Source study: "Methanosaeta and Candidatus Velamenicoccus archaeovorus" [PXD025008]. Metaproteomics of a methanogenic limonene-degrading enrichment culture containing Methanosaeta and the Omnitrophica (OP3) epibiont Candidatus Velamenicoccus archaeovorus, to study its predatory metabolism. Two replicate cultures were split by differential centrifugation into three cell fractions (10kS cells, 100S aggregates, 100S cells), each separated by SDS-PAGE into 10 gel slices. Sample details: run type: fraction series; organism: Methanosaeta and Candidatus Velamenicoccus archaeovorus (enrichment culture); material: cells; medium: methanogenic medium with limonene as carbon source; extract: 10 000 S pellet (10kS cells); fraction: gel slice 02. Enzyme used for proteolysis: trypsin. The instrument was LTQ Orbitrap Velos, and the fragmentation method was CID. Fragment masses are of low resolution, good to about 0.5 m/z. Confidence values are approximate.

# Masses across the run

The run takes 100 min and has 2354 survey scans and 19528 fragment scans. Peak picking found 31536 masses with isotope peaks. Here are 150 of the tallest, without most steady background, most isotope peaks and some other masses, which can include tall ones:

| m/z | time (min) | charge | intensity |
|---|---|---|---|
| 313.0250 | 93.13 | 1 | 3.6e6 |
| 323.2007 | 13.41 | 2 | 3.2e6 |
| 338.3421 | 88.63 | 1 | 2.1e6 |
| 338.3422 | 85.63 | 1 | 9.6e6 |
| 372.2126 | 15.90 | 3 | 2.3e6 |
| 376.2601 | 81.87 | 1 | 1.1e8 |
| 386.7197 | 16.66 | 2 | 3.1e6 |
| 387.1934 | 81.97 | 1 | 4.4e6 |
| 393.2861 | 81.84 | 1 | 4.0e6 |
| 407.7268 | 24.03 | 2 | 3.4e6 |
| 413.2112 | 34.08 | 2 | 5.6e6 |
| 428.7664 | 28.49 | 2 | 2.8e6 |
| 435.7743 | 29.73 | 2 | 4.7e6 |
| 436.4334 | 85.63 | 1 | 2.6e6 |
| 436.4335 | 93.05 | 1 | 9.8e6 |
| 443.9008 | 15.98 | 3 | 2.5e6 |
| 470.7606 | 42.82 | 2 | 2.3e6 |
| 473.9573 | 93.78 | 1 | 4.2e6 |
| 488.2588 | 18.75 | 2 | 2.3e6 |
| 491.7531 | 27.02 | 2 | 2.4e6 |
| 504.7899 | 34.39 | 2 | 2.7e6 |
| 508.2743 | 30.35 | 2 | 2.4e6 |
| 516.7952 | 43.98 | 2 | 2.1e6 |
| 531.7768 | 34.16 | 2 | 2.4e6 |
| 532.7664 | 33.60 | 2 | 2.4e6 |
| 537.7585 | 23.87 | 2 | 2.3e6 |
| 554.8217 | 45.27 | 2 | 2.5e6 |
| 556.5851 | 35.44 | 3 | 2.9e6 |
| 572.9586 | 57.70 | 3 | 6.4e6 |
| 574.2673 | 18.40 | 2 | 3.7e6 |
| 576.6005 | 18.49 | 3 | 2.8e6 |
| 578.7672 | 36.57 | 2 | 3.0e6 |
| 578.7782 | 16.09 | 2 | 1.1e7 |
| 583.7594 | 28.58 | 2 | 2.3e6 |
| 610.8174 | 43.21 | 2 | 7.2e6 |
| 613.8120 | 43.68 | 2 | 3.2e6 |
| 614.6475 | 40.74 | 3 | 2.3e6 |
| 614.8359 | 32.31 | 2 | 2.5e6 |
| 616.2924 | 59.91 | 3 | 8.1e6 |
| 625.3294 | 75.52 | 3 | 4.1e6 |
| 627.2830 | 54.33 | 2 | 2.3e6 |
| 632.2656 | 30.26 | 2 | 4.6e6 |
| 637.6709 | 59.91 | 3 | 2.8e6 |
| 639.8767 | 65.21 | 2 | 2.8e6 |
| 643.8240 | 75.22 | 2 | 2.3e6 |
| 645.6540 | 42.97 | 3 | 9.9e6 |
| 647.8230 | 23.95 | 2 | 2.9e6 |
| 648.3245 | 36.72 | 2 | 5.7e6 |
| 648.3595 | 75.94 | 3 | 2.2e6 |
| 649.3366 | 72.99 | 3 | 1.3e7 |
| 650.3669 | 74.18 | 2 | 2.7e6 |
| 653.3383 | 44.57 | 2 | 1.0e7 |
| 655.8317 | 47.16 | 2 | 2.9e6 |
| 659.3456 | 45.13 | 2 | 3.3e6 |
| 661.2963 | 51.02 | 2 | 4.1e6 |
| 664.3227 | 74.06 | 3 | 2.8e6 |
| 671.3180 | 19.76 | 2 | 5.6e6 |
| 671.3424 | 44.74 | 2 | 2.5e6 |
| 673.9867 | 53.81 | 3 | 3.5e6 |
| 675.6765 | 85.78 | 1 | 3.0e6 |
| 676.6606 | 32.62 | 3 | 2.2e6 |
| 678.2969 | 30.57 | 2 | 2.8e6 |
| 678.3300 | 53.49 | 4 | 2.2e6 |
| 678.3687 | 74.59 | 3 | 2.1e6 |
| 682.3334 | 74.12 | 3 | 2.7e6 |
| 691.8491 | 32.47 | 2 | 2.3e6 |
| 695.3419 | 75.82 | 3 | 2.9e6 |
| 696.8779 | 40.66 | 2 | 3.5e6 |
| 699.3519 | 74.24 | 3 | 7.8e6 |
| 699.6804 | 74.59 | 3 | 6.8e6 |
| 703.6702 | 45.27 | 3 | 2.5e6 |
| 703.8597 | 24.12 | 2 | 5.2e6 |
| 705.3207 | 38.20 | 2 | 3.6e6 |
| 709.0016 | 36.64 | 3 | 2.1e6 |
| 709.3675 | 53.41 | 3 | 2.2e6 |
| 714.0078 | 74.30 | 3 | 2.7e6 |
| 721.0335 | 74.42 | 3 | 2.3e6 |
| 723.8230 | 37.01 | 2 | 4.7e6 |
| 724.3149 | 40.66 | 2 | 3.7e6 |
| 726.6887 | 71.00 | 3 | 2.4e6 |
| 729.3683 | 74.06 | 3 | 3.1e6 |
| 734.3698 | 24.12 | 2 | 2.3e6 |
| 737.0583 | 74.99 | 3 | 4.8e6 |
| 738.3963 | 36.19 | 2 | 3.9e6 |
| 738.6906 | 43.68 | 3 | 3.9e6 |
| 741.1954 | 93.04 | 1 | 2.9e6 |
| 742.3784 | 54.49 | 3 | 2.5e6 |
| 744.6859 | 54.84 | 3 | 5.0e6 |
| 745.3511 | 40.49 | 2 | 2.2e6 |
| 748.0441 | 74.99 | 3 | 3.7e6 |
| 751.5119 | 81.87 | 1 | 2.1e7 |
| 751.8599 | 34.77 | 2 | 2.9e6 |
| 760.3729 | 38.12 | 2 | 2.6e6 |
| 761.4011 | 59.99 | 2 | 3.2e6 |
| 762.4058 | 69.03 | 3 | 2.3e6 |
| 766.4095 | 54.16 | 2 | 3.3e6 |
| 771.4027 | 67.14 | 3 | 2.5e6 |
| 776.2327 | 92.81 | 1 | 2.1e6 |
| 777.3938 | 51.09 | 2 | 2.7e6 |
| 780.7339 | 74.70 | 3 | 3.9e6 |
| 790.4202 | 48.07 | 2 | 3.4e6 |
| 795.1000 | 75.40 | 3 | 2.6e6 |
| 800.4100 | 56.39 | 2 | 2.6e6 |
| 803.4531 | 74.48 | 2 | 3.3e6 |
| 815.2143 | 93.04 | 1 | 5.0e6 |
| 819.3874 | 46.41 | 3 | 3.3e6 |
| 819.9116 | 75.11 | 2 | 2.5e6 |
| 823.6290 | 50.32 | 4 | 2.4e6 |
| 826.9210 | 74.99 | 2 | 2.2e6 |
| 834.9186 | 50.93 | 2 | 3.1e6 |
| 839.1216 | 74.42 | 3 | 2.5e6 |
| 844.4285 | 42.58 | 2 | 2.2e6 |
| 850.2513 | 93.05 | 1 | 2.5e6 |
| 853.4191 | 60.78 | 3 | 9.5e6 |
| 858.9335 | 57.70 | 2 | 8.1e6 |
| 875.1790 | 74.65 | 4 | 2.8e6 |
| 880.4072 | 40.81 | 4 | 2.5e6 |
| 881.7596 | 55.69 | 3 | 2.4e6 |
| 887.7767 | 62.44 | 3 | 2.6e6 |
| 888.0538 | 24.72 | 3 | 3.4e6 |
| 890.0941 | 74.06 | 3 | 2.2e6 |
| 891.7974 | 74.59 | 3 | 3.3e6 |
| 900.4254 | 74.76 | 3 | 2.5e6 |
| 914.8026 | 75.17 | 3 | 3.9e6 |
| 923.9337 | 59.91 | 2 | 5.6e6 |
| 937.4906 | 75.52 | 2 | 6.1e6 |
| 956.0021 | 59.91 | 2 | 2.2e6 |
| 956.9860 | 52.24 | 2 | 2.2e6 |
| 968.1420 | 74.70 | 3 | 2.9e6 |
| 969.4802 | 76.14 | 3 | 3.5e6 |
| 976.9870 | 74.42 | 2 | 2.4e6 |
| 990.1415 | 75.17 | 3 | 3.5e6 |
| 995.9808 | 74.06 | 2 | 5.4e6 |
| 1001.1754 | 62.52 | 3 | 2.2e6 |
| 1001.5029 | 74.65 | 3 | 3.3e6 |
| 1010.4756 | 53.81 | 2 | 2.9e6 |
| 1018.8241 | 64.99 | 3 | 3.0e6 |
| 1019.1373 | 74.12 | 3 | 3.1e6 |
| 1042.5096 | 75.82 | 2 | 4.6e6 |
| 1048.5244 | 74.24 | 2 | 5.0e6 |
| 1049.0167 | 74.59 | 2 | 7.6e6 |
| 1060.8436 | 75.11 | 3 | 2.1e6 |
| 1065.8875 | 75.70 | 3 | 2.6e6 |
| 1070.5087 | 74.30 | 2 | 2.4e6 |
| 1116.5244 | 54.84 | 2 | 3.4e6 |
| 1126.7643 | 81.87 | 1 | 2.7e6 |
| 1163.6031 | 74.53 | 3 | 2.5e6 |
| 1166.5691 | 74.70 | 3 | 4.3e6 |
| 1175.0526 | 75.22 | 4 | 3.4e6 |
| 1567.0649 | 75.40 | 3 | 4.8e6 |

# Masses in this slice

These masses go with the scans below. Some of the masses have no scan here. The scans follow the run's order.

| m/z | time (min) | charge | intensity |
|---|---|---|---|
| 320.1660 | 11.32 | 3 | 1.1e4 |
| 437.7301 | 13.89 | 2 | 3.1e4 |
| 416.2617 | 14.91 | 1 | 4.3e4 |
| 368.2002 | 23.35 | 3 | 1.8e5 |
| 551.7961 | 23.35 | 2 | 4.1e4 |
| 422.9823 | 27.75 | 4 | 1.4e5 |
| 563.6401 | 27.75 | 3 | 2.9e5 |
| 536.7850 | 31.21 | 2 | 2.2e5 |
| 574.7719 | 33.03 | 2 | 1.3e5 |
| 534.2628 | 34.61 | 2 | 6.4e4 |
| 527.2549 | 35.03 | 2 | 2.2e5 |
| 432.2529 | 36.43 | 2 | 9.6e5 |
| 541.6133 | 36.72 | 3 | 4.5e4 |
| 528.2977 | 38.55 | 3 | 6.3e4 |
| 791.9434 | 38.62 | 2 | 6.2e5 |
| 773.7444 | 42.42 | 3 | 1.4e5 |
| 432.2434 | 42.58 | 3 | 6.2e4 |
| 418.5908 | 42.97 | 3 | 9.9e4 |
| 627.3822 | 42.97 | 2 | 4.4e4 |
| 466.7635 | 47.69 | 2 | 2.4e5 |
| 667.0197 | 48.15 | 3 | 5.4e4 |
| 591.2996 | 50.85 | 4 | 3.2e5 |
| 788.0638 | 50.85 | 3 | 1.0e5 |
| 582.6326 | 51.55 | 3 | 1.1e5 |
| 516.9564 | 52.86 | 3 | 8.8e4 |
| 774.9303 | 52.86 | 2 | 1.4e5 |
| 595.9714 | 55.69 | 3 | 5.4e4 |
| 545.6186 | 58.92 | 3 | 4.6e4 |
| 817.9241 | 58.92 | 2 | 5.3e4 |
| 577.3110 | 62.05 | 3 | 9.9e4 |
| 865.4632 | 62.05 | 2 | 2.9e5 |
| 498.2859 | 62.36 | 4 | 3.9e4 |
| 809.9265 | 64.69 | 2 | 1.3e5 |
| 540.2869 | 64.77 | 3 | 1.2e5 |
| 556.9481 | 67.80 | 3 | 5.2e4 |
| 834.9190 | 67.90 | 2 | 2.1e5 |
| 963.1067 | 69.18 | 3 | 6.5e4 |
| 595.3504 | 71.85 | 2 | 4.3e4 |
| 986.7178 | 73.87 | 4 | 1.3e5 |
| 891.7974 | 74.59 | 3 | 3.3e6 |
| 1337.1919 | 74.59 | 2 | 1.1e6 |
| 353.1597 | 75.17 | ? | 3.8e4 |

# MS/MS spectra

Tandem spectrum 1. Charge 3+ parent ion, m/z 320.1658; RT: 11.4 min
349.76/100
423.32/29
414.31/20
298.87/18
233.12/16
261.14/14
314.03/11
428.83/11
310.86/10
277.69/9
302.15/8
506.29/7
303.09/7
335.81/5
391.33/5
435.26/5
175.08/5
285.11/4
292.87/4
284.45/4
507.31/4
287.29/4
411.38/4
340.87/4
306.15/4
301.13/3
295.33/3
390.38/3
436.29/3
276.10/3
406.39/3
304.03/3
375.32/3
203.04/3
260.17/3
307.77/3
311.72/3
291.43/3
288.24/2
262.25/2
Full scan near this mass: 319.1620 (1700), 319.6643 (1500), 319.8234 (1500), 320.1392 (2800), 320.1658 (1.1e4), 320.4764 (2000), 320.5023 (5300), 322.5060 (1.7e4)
Peak assignments:
- 175.08: y1
- 277.69: y5 2+
- 349.76: y7 2+
- 423.32: y8 2+
- 261.14: b2
- 414.31: y8-H2O 2+
- 233.12: a2
Potential peptides:
1. LFSGAGHNR (confidence 85%)
2. another sequence or form (confidence 15%)

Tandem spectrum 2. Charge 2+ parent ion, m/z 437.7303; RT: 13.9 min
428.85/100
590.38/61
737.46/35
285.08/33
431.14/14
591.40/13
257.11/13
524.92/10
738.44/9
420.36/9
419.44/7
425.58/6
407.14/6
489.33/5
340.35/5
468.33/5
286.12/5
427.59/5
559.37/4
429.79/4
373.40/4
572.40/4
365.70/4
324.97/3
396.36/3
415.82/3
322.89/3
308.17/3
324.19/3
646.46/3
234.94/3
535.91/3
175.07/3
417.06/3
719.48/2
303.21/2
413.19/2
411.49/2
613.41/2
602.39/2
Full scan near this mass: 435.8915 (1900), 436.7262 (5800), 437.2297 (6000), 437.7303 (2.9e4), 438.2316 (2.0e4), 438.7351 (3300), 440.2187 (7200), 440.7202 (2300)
Peak assignments:
- 175.07: y1
- 489.33: y4
- 590.38: y5
- 737.46: y6
- 285.08: b2
- 613.41: b5
- 572.40: y5-H2O
- 719.48: y6-H2O
- 257.11: a2
- 428.85: p-H2O 2+
- 591.40: y5 M+1
- 738.44: y6 M+1
Potential peptides:
1. HFTNLSR (confidence 90%)

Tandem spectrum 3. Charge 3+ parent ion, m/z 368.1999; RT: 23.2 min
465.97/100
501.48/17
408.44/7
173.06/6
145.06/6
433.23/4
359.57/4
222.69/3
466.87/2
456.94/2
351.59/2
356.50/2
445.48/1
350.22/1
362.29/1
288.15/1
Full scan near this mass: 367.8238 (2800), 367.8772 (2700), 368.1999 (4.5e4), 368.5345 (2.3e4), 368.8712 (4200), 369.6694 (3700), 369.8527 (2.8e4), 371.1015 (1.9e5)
Peak assignments:
- 222.69: y3 2+
- 408.44: y6 2+
- 465.97: y7 2+
- 501.48: y8 2+
- 173.06: b2
- 145.06: a2
Potential peptides:
1. TADLEEIRR (confidence 99%)

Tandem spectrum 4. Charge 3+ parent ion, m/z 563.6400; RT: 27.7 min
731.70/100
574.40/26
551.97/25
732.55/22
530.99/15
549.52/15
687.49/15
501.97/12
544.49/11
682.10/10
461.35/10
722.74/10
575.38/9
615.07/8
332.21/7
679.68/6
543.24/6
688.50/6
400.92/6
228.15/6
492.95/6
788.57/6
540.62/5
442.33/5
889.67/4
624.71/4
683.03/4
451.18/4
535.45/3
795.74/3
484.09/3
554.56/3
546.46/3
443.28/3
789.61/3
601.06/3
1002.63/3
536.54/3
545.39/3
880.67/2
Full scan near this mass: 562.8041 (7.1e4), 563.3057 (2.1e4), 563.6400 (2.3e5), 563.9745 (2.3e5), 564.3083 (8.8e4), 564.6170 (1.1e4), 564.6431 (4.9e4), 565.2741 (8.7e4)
Peak assignments:
- 332.21: y4
- 461.35: y5
- 574.40: y6
- 687.49: y7
- 788.57: y8
- 889.67: y9
- 682.10: y13 2+
- 731.70: y14 2+
- 795.74: y15 2+
- 530.99: y15 3+
- 228.15: b2
- 442.33: b4
- 400.92: b7 2+
- 1002.63: b9
- 501.97: b9 2+
- 615.07: b11 2+
- 679.68: b12 2+
- 492.95: b9-H2O 2+
- 549.52: b10-H2O 2+
- 575.38: y6 M+1
- 688.50: y7 M+1
- 789.61: y8 M+1
Potential peptides:
1. VKVDKDDTTIIEGAGK (confidence 99%)

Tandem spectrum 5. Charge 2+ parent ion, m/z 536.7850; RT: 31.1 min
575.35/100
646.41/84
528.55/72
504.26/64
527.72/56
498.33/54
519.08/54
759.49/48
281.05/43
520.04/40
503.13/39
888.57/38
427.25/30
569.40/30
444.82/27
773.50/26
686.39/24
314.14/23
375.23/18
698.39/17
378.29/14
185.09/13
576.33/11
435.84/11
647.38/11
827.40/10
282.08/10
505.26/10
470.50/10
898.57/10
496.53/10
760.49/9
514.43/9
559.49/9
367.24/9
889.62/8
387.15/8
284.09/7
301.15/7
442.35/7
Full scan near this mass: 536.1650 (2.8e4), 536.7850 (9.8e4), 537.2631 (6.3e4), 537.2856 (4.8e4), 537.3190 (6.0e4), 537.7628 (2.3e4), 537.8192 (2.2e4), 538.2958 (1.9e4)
Peak assignments:
- 375.23: y3
- 504.26: y4
- 575.35: y5
- 646.41: y6
- 759.49: y7
- 888.57: y8
- 444.82: y8 2+
- 185.09: b2
- 314.14: b3
- 427.25: b4
- 498.33: b5
- 569.40: b6
- 698.39: b7
- 827.40: b8
- 898.57: b9
- 435.84: y8-H2O 2+
- 527.72: p-H2O 2+
- 505.26: y4 M+1
- 576.33: y5 M+1
- 647.38: y6 M+1
- 760.49: y7 M+1
- 889.62: y8 M+1
Potential peptides:
1. ALELAAEEAR (confidence 99%)

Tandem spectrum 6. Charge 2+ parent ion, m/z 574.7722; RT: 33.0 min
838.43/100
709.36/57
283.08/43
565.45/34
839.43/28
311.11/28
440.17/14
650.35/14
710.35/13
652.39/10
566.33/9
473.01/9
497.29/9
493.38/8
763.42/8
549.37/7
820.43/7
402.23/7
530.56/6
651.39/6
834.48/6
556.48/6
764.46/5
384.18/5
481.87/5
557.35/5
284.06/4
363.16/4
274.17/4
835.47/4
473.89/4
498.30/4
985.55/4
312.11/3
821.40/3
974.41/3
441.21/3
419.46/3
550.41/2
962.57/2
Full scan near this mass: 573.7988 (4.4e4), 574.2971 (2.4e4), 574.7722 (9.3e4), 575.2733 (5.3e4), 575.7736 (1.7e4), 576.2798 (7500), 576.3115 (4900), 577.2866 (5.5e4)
Peak assignments:
- 274.17: y2
- 402.23: y3
- 565.45: y4
- 652.39: y5
- 709.36: y6
- 838.43: y7
- 985.55: y8
- 493.38: y8 2+
- 311.11: b2
- 440.17: b3
- 497.29: b4
- 974.41: b8
- 384.18: y3-H2O
- 820.43: y7-H2O
- 283.08: a2 or y4 2+
- 441.21: b3 M+1
- 498.30: b4 M+1
- 566.33: y4 M+1
- 710.35: y6 M+1
- 839.43: y7 M+1
Potential peptides:
1. YFEGSYQVR (confidence 99%)

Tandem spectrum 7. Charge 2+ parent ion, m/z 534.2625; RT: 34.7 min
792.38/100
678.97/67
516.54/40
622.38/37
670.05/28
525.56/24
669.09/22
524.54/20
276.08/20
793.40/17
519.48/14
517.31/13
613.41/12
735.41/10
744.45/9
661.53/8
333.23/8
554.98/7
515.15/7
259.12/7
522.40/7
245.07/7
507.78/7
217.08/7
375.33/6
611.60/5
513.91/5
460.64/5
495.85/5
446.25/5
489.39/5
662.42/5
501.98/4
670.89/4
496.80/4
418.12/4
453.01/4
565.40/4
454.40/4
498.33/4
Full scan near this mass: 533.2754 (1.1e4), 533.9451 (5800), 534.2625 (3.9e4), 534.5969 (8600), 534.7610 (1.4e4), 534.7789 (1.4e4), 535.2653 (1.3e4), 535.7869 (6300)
Peak assignments:
- 622.38: y6
- 792.38: y8
- 276.08: b2 or y2
- 735.41: y7 or b7
- 525.56: p-H2O 2+
- 793.40: y8 M+1
Potential peptides:
1. FQGLSAMGEK (confidence 99%)

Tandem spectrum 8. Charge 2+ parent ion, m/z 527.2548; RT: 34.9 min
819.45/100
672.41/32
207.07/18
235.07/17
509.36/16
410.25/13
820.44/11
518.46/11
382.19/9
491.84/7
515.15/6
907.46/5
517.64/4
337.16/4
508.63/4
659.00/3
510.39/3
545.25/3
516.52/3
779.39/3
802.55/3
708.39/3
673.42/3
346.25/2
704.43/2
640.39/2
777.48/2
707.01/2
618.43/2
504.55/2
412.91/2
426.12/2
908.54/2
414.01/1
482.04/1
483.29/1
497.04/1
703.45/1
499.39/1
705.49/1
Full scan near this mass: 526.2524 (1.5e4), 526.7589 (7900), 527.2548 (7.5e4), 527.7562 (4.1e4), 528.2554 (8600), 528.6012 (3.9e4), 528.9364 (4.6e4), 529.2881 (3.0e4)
Peak assignments:
- 346.25: y3
- 509.36: y4
- 672.41: y5
- 819.45: y6
- 410.25: y6 2+
- 491.84: y7 2+
- 235.07: b2
- 382.19: b3
- 545.25: b4
- 708.39: b5
- 779.39: b6
- 907.46: b7
- 802.55: y6-NH3
- 207.07: a2
- 518.46: p-H2O 2+
- 510.39: y4 M+1
- 673.42: y5 M+1
- 820.44: y6 M+1
- 908.54: b7 M+1
Potential peptides:
1. AYFYYAQK (confidence 99%)

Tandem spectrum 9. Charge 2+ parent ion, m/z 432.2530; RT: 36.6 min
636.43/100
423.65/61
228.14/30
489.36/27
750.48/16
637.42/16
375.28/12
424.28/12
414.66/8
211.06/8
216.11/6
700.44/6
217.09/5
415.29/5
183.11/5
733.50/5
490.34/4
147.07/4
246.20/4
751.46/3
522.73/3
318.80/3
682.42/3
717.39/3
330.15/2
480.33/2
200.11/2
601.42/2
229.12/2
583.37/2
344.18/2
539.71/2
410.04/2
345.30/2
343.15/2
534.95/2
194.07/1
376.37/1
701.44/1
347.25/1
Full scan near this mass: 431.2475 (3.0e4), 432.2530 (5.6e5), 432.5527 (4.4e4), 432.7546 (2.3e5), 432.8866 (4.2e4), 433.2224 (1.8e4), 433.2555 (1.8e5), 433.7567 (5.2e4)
Peak assignments:
- 147.07: y1
- 246.20: y2
- 489.36: y5
- 636.43: y6
- 318.80: y6 2+
- 750.48: y7
- 228.14: b2
- 375.28: b3
- 717.39: b7
- 733.50: y7-NH3
- 211.06: b2-NH3
- 700.44: b7-NH3
- 200.11: a2
- 347.25: a3
- 423.65: p-H2O 2+
- 376.37: b3 M+1
- 490.34: y5 M+1
- 637.42: y6 M+1
- 701.44: b7-NH3 M+1
- 751.46: y7 M+1
Potential peptides:
1. LNFGSVVK (confidence 99%)

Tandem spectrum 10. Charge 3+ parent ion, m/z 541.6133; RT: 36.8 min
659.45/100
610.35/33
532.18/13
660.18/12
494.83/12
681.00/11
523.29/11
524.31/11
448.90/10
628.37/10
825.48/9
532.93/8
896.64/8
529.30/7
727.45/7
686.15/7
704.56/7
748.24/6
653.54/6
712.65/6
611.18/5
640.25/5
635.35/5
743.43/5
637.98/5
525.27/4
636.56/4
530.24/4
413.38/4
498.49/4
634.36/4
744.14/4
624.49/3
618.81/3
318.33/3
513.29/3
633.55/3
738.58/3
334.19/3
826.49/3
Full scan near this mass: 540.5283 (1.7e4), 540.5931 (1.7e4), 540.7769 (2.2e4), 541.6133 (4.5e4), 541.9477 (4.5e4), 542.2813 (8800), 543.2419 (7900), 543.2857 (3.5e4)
Peak assignments:
- 653.54: y5
- 825.48: y7
- 413.38: y7 2+
- 896.64: y8
- 448.90: y8 2+
- 498.49: y9 2+
- 686.15: y12 2+
- 743.43: y13 2+
- 628.37: b5
- 727.45: b6
- 618.81: b11 2+
- 334.19: b3-H2O
- 826.49: y7 M+1
Potential peptides:
1. HDVLYVAGDEHIVR (confidence 99%)

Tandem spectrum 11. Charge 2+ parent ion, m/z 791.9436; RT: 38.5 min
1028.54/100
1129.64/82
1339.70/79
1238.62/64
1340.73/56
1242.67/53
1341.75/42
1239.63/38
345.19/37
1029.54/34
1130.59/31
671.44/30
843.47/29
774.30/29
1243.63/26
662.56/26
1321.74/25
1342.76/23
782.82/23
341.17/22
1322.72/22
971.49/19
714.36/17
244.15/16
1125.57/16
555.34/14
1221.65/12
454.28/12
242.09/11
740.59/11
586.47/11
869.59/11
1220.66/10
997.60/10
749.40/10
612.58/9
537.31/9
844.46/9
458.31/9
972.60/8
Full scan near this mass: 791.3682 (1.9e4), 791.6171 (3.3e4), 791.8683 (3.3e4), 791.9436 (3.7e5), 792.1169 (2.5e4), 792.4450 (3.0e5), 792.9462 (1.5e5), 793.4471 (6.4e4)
Peak assignments:
- 244.15: y2
- 345.19: y3
- 458.31: y4
- 586.47: y5
- 714.36: y6
- 843.47: y7
- 971.49: y8
- 1028.54: y9
- 1129.64: y10
- 1242.67: y11
- 1341.75: y12
- 671.44: y12 2+
- 242.09: b2
- 341.17: b3
- 454.28: b4
- 555.34: b5
- 869.59: b8
- 997.60: b9
- 1125.57: b10
- 1238.62: b11
- 1339.70: b12
- 662.56: y12-H2O 2+
- 537.31: b5-H2O
- 1220.66: b11-H2O
- 1221.65: b11-NH3
- 1321.74: b12-H2O
- 782.82: p-H2O 2+
- 844.46: y7 M+1
- 972.60: y8 M+1
- 1029.54: y9 M+1
- 1130.59: y10 M+1
- 1239.63: b11 M+1
- 1243.63: y11 M+1
- 1340.73: b12 M+1
- 1342.76: y12 M+1
Potential peptides:
1. IQVLTGQEQQLTPK (confidence 99%)

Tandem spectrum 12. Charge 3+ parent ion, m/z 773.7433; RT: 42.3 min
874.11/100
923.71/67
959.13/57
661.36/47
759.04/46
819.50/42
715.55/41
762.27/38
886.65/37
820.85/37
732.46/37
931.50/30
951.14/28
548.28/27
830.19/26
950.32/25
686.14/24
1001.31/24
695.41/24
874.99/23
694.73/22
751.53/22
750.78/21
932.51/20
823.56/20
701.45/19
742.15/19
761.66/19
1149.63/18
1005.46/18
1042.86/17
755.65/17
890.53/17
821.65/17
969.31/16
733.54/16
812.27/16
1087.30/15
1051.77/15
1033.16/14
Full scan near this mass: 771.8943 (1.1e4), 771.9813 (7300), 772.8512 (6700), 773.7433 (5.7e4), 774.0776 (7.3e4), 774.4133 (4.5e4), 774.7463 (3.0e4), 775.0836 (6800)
Peak assignments:
- 548.28: y5
- 661.36: y6
- 732.46: y7
- 819.50: y8
- 890.53: y9
- 1005.46: y10
- 1149.63: y12
- 694.73: y15 2+
- 701.45: b7
- 931.50: b9
- 715.55: b15 2+
- 830.19: b18 2+
- 886.65: b19 2+
- 1001.31: b21 2+
- 1051.77: b22 2+
- 820.85: b18-H2O 2+
- 1087.30: b23 2+ or y23-H2O 2+
- 733.54: y7 M+1
- 932.51: b9 M+1
Potential peptides:
1. KLAAFAVTEPAAGSDASAIQTTAK (confidence 99%)

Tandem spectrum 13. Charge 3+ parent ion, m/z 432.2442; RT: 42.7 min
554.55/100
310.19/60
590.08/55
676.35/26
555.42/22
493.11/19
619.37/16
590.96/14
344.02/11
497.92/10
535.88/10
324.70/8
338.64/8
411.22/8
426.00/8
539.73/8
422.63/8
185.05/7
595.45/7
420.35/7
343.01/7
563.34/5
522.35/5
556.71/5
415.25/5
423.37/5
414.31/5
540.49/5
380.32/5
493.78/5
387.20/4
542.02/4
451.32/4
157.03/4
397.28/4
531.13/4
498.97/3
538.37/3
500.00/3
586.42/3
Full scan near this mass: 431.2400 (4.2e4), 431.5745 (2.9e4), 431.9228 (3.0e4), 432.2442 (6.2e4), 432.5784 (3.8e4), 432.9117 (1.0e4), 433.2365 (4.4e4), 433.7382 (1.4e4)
Peak assignments:
- 451.32: y3
- 522.35: y4
- 619.37: y5
- 310.19: y5 2+
- 563.34: b5
- 676.35: b6
- 338.64: b6 2+
- 387.20: b7 2+
Potential peptides:
1. YKGVDIPAYIR (confidence 90%)

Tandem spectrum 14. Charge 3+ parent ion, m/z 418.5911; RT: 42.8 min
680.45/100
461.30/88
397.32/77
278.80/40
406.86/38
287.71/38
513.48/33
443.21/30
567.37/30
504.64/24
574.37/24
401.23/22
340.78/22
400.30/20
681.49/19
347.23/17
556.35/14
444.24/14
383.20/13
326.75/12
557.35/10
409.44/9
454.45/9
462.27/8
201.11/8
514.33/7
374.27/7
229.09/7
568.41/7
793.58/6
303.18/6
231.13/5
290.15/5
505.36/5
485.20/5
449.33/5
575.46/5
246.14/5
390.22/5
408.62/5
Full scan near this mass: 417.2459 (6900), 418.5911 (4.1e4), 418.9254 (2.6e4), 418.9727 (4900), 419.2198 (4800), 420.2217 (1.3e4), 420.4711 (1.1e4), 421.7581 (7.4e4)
Peak assignments:
- 246.14: y2
- 347.23: y3
- 461.30: y4
- 231.13: y4 2+
- 574.37: y5
- 287.71: y5 2+
- 401.23: y7 2+
- 449.33: y8 2+
- 513.48: y9 2+
- 567.37: b5
- 680.45: b6
- 340.78: b6 2+
- 793.58: b7
- 397.32: b7 2+
- 454.45: b8 2+
- 443.21: y4-H2O
- 556.35: y5-H2O
- 278.80: y5-H2O 2+
- 201.11: a2
- 504.64: b9 2+ or y9-H2O 2+
- 462.27: y4 M+1
- 568.41: b5 M+1
- 575.46: y5 M+1
- 681.49: b6 M+1
Potential peptides:
1. DLKPLILNTAR (confidence 99%)

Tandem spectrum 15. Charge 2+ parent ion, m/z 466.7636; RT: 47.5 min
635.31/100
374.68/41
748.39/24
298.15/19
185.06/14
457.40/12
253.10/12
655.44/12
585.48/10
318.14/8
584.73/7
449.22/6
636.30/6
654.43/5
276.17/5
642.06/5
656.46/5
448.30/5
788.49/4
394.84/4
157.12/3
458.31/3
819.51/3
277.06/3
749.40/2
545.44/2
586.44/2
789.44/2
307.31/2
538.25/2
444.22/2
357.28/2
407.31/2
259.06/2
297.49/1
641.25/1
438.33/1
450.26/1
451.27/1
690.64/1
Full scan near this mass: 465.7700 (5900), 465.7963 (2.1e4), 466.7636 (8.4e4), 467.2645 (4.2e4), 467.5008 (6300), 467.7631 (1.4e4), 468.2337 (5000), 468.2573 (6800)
Peak assignments:
- 635.31: y5
- 318.14: y5 2+
- 748.39: y6
- 374.68: y6 2+
- 819.51: y7
- 185.06: b2
- 298.15: b3
- 457.40: p-H2O 2+
- 636.30: y5 M+1
- 749.40: y6 M+1
Potential peptides:
1. LALPSFER (confidence 99%)

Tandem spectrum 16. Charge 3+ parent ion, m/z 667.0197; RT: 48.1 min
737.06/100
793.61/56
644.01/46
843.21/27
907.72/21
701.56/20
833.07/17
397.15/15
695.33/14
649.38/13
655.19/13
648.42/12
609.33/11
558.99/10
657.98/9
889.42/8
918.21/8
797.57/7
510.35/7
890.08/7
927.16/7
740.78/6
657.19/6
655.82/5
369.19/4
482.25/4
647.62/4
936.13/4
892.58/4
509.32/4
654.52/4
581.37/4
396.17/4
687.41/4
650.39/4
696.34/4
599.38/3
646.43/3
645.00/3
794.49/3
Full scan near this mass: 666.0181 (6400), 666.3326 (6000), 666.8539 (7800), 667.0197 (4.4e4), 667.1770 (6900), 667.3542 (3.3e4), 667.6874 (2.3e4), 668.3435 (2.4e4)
Peak assignments:
- 687.41: y7
- 558.99: y11 2+
- 644.01: y13 2+
- 701.56: y14 2+
- 737.06: y15 2+
- 793.61: y16 2+
- 843.21: y17 2+
- 907.72: y18 2+
- 936.13: y19 2+
- 396.17: b4-H2O
- 397.15: b4-NH3
- 509.32: b5-H2O
- 510.35: b5-NH3
- 581.37: b6-NH3
- 695.33: b7-H2O
- 833.07: b17-H2O 2+
- 889.42: b18-H2O 2+
- 918.21: b19-H2O 2+
Potential peptides:
1. QGEVIADGIGTRDGELALGK (confidence 99%)

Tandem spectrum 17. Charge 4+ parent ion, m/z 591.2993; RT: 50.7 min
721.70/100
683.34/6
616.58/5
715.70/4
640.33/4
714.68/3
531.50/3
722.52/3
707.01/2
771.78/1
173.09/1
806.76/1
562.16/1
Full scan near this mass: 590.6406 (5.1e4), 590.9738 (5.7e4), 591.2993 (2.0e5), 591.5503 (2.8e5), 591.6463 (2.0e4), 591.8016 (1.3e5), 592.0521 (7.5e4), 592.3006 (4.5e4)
Peak assignments:
- 531.50: y10 2+
- 640.33: y18 3+
- 683.34: y19 3+
- 721.70: y20 3+
- 173.09: a2
Potential peptides:
1. SIDEAYHEEGGIAILHGNLAPR (confidence 90%)

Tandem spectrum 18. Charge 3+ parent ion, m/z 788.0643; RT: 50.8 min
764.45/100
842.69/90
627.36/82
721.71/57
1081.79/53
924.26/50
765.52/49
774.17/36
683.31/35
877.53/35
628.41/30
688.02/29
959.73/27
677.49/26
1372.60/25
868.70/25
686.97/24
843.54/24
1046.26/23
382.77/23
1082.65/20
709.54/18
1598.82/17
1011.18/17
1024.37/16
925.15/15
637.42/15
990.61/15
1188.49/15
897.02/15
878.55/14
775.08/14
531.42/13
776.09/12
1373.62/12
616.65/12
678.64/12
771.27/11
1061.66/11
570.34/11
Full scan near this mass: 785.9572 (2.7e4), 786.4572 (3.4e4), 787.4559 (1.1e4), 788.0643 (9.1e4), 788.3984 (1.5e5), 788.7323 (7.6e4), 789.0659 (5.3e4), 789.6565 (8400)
Same neutral mass as scan 17, in a different charge state and at about the same time. The peaks in common include scan 17's y10 2+, y19 3+ and y20 3+.
Peak assignments:
- 570.34: y5
- 627.36: y6
- 764.45: y7
- 382.77: y7 2+
- 877.53: y8
- 990.61: y9
- 1061.66: y10
- 531.42: y10 2+
- 709.54: y14 2+
- 774.17: y15 2+
- 842.69: y16 2+
- 924.26: y17 2+
- 959.73: y18 2+
- 1024.37: y19 2+
- 683.31: y19 3+
- 1081.79: y20 2+
- 721.71: y20 3+
- 1188.49: b11
- 1372.60: b13
- 686.97: b13 2+
- 1598.82: b15
- 868.70: b16 2+
- 897.02: b17 2+
- 1046.26: b20 2+
- 616.65: y12 2+ or y17 3+
- 628.41: y6 M+1
- 765.52: y7 M+1
- 878.55: y8 M+1
- 1373.62: b13 M+1
Potential peptides:
1. SIDEAYHEEGGIAILHGNLAPR (confidence 99%)

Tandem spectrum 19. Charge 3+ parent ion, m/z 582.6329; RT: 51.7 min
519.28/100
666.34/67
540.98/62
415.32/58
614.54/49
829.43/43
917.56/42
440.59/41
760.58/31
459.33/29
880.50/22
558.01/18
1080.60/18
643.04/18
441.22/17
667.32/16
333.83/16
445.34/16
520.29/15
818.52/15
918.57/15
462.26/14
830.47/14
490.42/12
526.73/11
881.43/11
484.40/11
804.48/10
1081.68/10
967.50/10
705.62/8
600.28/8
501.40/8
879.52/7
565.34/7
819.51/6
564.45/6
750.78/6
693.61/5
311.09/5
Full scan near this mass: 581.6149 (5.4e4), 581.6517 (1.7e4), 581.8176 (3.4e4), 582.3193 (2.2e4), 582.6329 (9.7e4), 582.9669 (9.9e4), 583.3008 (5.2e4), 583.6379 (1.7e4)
Peak assignments:
- 462.26: y4
- 519.28: y5
- 666.34: y6
- 333.83: y6 2+
- 829.43: y7
- 415.32: y7 2+
- 760.58: y13 2+
- 818.52: b7
- 917.56: b8
- 459.33: b8 2+
- 1080.60: b9
- 540.98: b9 2+
- 614.54: b10 2+
- 643.04: b11 2+
- 750.78: b13 2+
- 520.29: y5 M+1
- 667.32: y6 M+1
- 819.51: b7 M+1
- 830.47: y7 M+1
- 918.57: b8 M+1
- 1081.68: b9 M+1
Potential peptides:
1. LLPHEDIVYFGDTAR (confidence 99%)

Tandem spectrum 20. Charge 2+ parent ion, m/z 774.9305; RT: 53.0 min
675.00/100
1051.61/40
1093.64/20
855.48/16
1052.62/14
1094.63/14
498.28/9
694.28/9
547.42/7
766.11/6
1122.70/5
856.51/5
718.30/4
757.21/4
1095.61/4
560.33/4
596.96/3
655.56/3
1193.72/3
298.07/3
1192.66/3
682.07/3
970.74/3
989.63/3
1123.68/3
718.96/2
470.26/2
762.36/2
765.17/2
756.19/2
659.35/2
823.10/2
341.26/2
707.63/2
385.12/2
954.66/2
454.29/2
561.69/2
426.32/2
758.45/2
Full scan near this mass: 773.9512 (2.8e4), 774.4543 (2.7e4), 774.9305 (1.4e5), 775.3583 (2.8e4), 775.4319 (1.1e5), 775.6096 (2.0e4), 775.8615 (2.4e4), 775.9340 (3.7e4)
Peak assignments:
- 560.33: y4
- 659.35: y5
- 758.45: y6
- 855.48: y7
- 1051.61: y9
- 1122.70: y10
- 675.00: y12 2+
- 298.07: b3
- 498.28: b5
- 694.28: b7
- 989.63: b10
- 470.26: a5
- 766.11: p-H2O 2+
- 856.51: y7 M+1
- 1052.62: y9 M+1
- 1123.68: y10 M+1
Potential peptides:
1. ISPEAPVPVVWAQR (confidence 99%)

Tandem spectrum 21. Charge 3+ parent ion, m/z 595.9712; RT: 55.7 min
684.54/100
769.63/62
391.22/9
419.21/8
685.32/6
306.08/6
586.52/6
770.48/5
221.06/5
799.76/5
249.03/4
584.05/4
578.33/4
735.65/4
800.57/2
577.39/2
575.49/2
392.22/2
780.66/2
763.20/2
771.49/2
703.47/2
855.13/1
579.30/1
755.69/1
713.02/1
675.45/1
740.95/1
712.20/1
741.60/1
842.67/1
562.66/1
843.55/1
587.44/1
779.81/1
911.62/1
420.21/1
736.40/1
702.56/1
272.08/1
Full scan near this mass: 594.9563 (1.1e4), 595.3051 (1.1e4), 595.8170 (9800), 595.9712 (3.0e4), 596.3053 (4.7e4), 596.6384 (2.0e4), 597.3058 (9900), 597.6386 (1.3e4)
Peak assignments:
- 586.52: y11 2+
- 684.54: y13 2+
- 769.63: y15 2+
- 249.03: b2
- 306.08: b3
- 419.21: b4
- 584.05: b11 2+
- 577.39: y11-H2O 2+
- 221.06: a2
- 391.22: a4 or y11 3+
- 420.21: b4 M+1
Potential peptides:
1. TFGIPVLSDVHSADEAK (confidence 90%)

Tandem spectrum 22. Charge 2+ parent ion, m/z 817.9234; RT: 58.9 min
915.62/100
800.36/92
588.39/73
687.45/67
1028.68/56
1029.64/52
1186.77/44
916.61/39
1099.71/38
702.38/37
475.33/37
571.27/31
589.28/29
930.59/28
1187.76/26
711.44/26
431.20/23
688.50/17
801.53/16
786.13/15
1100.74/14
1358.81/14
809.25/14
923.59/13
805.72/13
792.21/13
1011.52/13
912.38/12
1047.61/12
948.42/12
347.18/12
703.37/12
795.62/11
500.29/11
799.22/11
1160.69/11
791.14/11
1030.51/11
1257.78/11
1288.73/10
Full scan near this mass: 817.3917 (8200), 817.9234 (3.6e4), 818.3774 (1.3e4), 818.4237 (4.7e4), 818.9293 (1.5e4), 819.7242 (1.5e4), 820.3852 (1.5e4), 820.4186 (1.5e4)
Peak assignments:
- 347.18: y3
- 475.33: y4
- 588.39: y5
- 687.45: y6
- 800.36: y7
- 915.62: y8
- 1028.68: y9
- 1099.71: y10
- 1186.77: y11
- 1257.78: y12
- 1358.81: y13
- 948.42: b9
- 1047.61: b10
- 1160.69: b11
- 1288.73: b12
- 431.20: b4-H2O
- 702.38: b7-H2O
- 809.25: p-H2O 2+
- 688.50: y6 M+1
- 703.37: b7-H2O M+1
- 801.53: y7 M+1
- 916.61: y8 M+1
- 1100.74: y10 M+1
- 1187.76: y11 M+1
Potential peptides:
1. EM(+15.99)TASAIDIVIQTAR (confidence 99%)

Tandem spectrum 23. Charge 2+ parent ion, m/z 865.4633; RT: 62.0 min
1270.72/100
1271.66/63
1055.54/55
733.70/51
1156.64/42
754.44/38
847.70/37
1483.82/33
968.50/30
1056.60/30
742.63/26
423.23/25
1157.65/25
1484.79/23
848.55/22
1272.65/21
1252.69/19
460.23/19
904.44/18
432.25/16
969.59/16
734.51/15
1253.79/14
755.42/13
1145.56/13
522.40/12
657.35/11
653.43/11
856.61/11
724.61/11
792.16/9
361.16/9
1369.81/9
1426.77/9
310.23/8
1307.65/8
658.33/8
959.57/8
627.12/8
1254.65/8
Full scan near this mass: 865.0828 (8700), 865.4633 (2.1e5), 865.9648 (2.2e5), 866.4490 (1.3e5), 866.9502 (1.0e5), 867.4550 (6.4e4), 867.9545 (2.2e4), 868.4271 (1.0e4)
Peak assignments:
- 310.23: y2
- 423.23: y3
- 522.40: y4
- 653.43: y5
- 754.44: y6
- 968.50: y8
- 1055.54: y9
- 1156.64: y10
- 1270.72: y11
- 1369.81: y12
- 1426.77: y13
- 1483.82: y14
- 742.63: y14 2+
- 792.16: y15 2+
- 361.16: b4
- 460.23: b5
- 1307.65: b13
- 1252.69: y11-H2O
- 627.12: y11-H2O 2+
- 657.35: b7-H2O
- 959.57: b10-NH3
- 432.25: a5
- 856.61: p-H2O 2+
- 755.42: y6 M+1
- 969.59: y8 M+1
- 1056.60: y9 M+1
- 1157.65: y10 M+1
- 1253.79: y11-H2O M+1
- 1271.66: y11 M+1
- 1484.79: y14 M+1
Potential peptides:
1. FVGGVNTSTITMVLYK (confidence 99%)

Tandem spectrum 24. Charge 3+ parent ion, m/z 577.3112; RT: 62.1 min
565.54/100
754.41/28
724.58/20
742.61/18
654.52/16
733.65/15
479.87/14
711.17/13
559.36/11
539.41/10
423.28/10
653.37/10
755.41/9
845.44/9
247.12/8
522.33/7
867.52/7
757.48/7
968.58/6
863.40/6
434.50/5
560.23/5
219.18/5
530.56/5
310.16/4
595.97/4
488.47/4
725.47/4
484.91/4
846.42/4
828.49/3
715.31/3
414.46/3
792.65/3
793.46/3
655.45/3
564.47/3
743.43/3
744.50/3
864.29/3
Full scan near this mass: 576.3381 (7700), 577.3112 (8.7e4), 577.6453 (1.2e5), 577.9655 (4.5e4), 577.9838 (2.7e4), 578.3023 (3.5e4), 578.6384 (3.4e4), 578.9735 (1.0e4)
Same neutral mass as scan 23, at another charge and at about the same time. The peaks in common include that scan's y2, y3, y4, y5, y6, y8 and y14 2+.
Peak assignments:
- 310.16: y2
- 423.28: y3
- 522.33: y4
- 653.37: y5
- 754.41: y6
- 867.52: y7
- 968.58: y8
- 484.91: y8 2+
- 742.61: y14 2+
- 247.12: b2
- 863.40: b9
- 539.41: b11 2+
- 654.52: b13 2+
- 711.17: b14 2+
- 845.44: b9-H2O
- 479.87: b10-H2O 2+
- 595.97: b12-H2O 2+
- 219.18: a2
- 755.41: y6 M+1
- 864.29: b9 M+1
Potential peptides:
1. FVGGVNTSTITMVLYK (confidence 99%)

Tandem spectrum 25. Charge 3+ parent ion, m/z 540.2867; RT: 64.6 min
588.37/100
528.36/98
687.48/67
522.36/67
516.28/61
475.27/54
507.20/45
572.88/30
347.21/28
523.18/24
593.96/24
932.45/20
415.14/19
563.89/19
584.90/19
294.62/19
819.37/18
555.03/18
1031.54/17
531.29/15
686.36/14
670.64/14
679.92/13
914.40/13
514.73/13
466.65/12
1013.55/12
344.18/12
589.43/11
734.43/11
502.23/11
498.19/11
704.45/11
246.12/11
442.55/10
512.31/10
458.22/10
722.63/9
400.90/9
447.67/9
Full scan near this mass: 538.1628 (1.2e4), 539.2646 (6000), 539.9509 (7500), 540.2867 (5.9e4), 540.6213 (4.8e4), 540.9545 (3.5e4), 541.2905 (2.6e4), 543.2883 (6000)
Relative to scan 22, the neutral mass is about 15.99 Da lighter. The peaks in common include scan 22's y3, y4 and y5. Moved by the same mass: scan 22's b9 to 932.45, b10 to 1031.54.
Peak assignments:
- 246.12: y2
- 347.21: y3
- 475.27: y4
- 588.37: y5
- 400.90: y7 2+
- 514.73: y9 2+
- 593.96: y11 2+
- 679.92: y13 2+
- 704.45: b7
- 819.37: b8
- 932.45: b9
- 466.65: b9 2+
- 1031.54: b10
- 516.28: b10 2+
- 572.88: b11 2+
- 584.90: y11-H2O 2+
- 415.14: b4-H2O
- 502.23: b5-H2O
- 686.36: b7-H2O
- 914.40: b9-H2O
- 1013.55: b10-H2O
- 507.20: b10-H2O 2+
- 563.89: b11-H2O 2+
- 687.48: y6 or b13 2+
- 589.43: y5 M+1
Potential peptides:
1. EMTASAIDIVIQTAR (confidence 99%)

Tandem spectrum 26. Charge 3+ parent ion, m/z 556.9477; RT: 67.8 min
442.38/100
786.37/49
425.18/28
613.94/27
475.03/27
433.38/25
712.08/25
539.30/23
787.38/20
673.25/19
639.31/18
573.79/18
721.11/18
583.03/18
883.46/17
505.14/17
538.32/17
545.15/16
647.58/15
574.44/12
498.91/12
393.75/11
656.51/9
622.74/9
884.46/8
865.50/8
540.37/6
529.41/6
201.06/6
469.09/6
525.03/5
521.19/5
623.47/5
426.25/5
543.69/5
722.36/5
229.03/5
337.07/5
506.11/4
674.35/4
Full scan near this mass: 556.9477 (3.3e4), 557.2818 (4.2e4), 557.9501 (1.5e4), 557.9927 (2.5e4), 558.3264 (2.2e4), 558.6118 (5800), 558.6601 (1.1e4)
Peak assignments:
- 425.18: y3
- 538.32: y4
- 639.31: y5
- 498.91: y8 2+
- 583.03: y10 2+
- 656.51: y11 2+
- 721.11: y12 2+
- 229.03: b2
- 505.14: b4
- 673.25: b6
- 337.07: b6 2+
- 622.74: b11 2+
- 521.19: y4-NH3
- 573.79: y10-H2O 2+
- 613.94: b11-H2O 2+
- 201.06: a2
- 393.75: b7 2+ or y6 2+
- 433.38: b8-H2O 2+ or y7-H2O 2+
- 442.38: y7 2+ or b8 2+
- 786.37: y6 or b7
- 883.46: y7 or b8
- 426.25: y3 M+1
- 506.11: b4 M+1
- 674.35: b6 M+1
Potential peptides:
1. DIEM(+15.99)PALPFTIYSR (confidence 99%)

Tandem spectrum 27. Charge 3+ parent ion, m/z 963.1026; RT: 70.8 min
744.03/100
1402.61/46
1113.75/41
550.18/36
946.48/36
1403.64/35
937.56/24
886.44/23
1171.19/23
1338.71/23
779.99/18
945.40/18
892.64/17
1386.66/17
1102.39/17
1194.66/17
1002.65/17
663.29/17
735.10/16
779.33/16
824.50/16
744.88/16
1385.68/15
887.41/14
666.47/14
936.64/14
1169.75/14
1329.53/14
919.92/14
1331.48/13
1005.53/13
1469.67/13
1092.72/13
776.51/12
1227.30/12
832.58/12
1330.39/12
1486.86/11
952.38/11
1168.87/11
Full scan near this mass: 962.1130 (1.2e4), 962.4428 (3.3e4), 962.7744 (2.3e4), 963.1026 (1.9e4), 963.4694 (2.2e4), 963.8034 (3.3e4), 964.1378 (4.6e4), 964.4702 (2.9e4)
Peak assignments: nothing assigned
Potential peptides: not identified

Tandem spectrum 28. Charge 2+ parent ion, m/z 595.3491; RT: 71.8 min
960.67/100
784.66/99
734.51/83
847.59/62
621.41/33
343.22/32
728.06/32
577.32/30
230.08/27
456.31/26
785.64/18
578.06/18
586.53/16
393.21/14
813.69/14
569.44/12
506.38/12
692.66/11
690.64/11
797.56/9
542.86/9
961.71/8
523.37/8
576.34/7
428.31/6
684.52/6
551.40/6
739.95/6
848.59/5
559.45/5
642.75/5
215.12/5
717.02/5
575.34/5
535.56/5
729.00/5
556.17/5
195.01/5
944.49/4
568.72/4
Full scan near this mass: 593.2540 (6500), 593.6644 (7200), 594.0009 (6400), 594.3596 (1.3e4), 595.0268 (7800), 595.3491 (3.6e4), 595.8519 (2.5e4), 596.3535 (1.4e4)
Peak assignments:
- 393.21: y3
- 506.38: y4
- 621.41: y5
- 734.51: y6
- 847.59: y7
- 960.67: y8
- 230.08: b2
- 343.22: b3
- 456.31: b4
- 569.44: b5
- 684.52: b6
- 797.56: b7
- 944.49: b8
- 551.40: b5-H2O
- 428.31: a4
- 586.53: p-H2O 2+
- 848.59: y7 M+1
- 961.71: y8 M+1
Potential peptides:
1. TQLILDIFAR (confidence 99%)

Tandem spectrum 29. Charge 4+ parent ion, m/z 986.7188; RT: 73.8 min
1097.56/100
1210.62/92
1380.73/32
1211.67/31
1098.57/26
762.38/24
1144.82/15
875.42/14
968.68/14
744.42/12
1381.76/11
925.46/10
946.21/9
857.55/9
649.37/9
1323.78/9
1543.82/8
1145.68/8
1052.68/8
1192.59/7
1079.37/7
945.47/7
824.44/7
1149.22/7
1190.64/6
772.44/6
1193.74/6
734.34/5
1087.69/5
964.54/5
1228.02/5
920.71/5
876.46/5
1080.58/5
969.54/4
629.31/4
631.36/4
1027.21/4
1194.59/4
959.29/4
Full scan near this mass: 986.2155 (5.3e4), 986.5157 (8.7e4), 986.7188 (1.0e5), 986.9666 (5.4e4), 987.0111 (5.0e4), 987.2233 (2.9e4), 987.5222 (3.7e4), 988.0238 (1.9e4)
Peak assignments: nothing assigned
Potential peptides: unknown

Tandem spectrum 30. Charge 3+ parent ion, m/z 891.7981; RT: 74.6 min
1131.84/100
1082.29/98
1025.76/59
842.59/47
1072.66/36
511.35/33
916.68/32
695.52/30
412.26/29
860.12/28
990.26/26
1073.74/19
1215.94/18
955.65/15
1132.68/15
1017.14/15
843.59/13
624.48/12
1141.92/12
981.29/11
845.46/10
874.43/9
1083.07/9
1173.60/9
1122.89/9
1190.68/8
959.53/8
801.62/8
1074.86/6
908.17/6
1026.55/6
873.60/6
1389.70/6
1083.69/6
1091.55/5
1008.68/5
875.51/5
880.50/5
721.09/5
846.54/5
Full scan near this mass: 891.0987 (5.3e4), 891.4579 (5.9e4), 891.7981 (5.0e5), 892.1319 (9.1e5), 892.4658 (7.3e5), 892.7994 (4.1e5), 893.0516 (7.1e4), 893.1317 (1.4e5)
Peak assignments:
- 412.26: y4
- 511.35: y5
- 624.48: y6
- 695.52: y7
- 842.59: y8
- 955.65: y9
- 1083.69: y10
- 801.62: y15 2+
- 1141.92: y21 2+
- 845.46: b7
- 959.53: b8
- 1072.66: b9
- 1173.60: b10
- 1389.70: b12
- 860.12: b15 2+
- 916.68: b16 2+
- 990.26: b17 2+
- 1025.76: b18 2+
- 1082.29: b19 2+
- 1131.84: b20 2+
- 1215.94: b22 2+
- 981.29: b17-H2O 2+
- 1122.89: b20-H2O 2+
- 843.59: y8 M+1
- 846.54: b7 M+1
- 1073.74: b9 M+1
Potential peptides:
1. IYDPLNENITDTSNQLFAIVPAPK (confidence 99%)

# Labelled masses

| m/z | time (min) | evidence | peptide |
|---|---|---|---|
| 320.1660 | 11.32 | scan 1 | LFSGAGHNR |
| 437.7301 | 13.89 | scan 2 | HFTNLSR |
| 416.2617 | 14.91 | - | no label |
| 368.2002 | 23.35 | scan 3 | TADLEEIRR |
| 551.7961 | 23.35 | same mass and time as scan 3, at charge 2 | TADLEEIRR |
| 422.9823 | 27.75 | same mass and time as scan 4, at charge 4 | VKVDKDDTTIIEGAGK |
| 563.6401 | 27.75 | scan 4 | VKVDKDDTTIIEGAGK |
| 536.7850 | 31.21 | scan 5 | ALELAAEEAR |
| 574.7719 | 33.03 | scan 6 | YFEGSYQVR |
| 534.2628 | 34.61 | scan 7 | FQGLSAMGEK |
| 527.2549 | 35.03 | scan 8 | AYFYYAQK |
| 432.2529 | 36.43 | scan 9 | LNFGSVVK |
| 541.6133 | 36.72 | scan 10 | HDVLYVAGDEHIVR |
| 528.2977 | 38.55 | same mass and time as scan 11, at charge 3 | IQVLTGQEQQLTPK |
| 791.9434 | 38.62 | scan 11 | IQVLTGQEQQLTPK |
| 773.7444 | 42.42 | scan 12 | KLAAFAVTEPAAGSDASAIQTTAK |
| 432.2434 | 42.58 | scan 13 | YKGVDIPAYIR |
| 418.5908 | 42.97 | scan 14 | DLKPLILNTAR |
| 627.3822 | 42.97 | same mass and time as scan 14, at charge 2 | DLKPLILNTAR |
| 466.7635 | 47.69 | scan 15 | LALPSFER |
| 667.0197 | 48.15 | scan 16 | QGEVIADGIGTRDGELALGK |
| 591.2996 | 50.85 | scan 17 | SIDEAYHEEGGIAILHGNLAPR |
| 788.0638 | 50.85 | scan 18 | SIDEAYHEEGGIAILHGNLAPR |
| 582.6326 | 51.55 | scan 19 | LLPHEDIVYFGDTAR |
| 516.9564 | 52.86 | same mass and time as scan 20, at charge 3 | ISPEAPVPVVWAQR |
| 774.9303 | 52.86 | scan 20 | ISPEAPVPVVWAQR |
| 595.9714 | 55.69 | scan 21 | TFGIPVLSDVHSADEAK |
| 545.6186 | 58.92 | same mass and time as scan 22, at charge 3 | EM(+15.99)TASAIDIVIQTAR |
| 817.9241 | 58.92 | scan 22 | EM(+15.99)TASAIDIVIQTAR |
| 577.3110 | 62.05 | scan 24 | FVGGVNTSTITMVLYK |
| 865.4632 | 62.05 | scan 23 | FVGGVNTSTITMVLYK |
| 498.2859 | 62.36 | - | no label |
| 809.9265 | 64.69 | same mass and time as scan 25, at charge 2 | EMTASAIDIVIQTAR |
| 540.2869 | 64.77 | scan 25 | EMTASAIDIVIQTAR |
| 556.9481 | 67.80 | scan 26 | DIEM(+15.99)PALPFTIYSR |
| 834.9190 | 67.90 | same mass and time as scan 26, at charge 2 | DIEM(+15.99)PALPFTIYSR |
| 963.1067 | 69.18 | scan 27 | no label |
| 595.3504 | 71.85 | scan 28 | TQLILDIFAR |
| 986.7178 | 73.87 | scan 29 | no label |
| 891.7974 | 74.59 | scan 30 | IYDPLNENITDTSNQLFAIVPAPK |
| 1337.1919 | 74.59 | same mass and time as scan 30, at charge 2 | IYDPLNENITDTSNQLFAIVPAPK |
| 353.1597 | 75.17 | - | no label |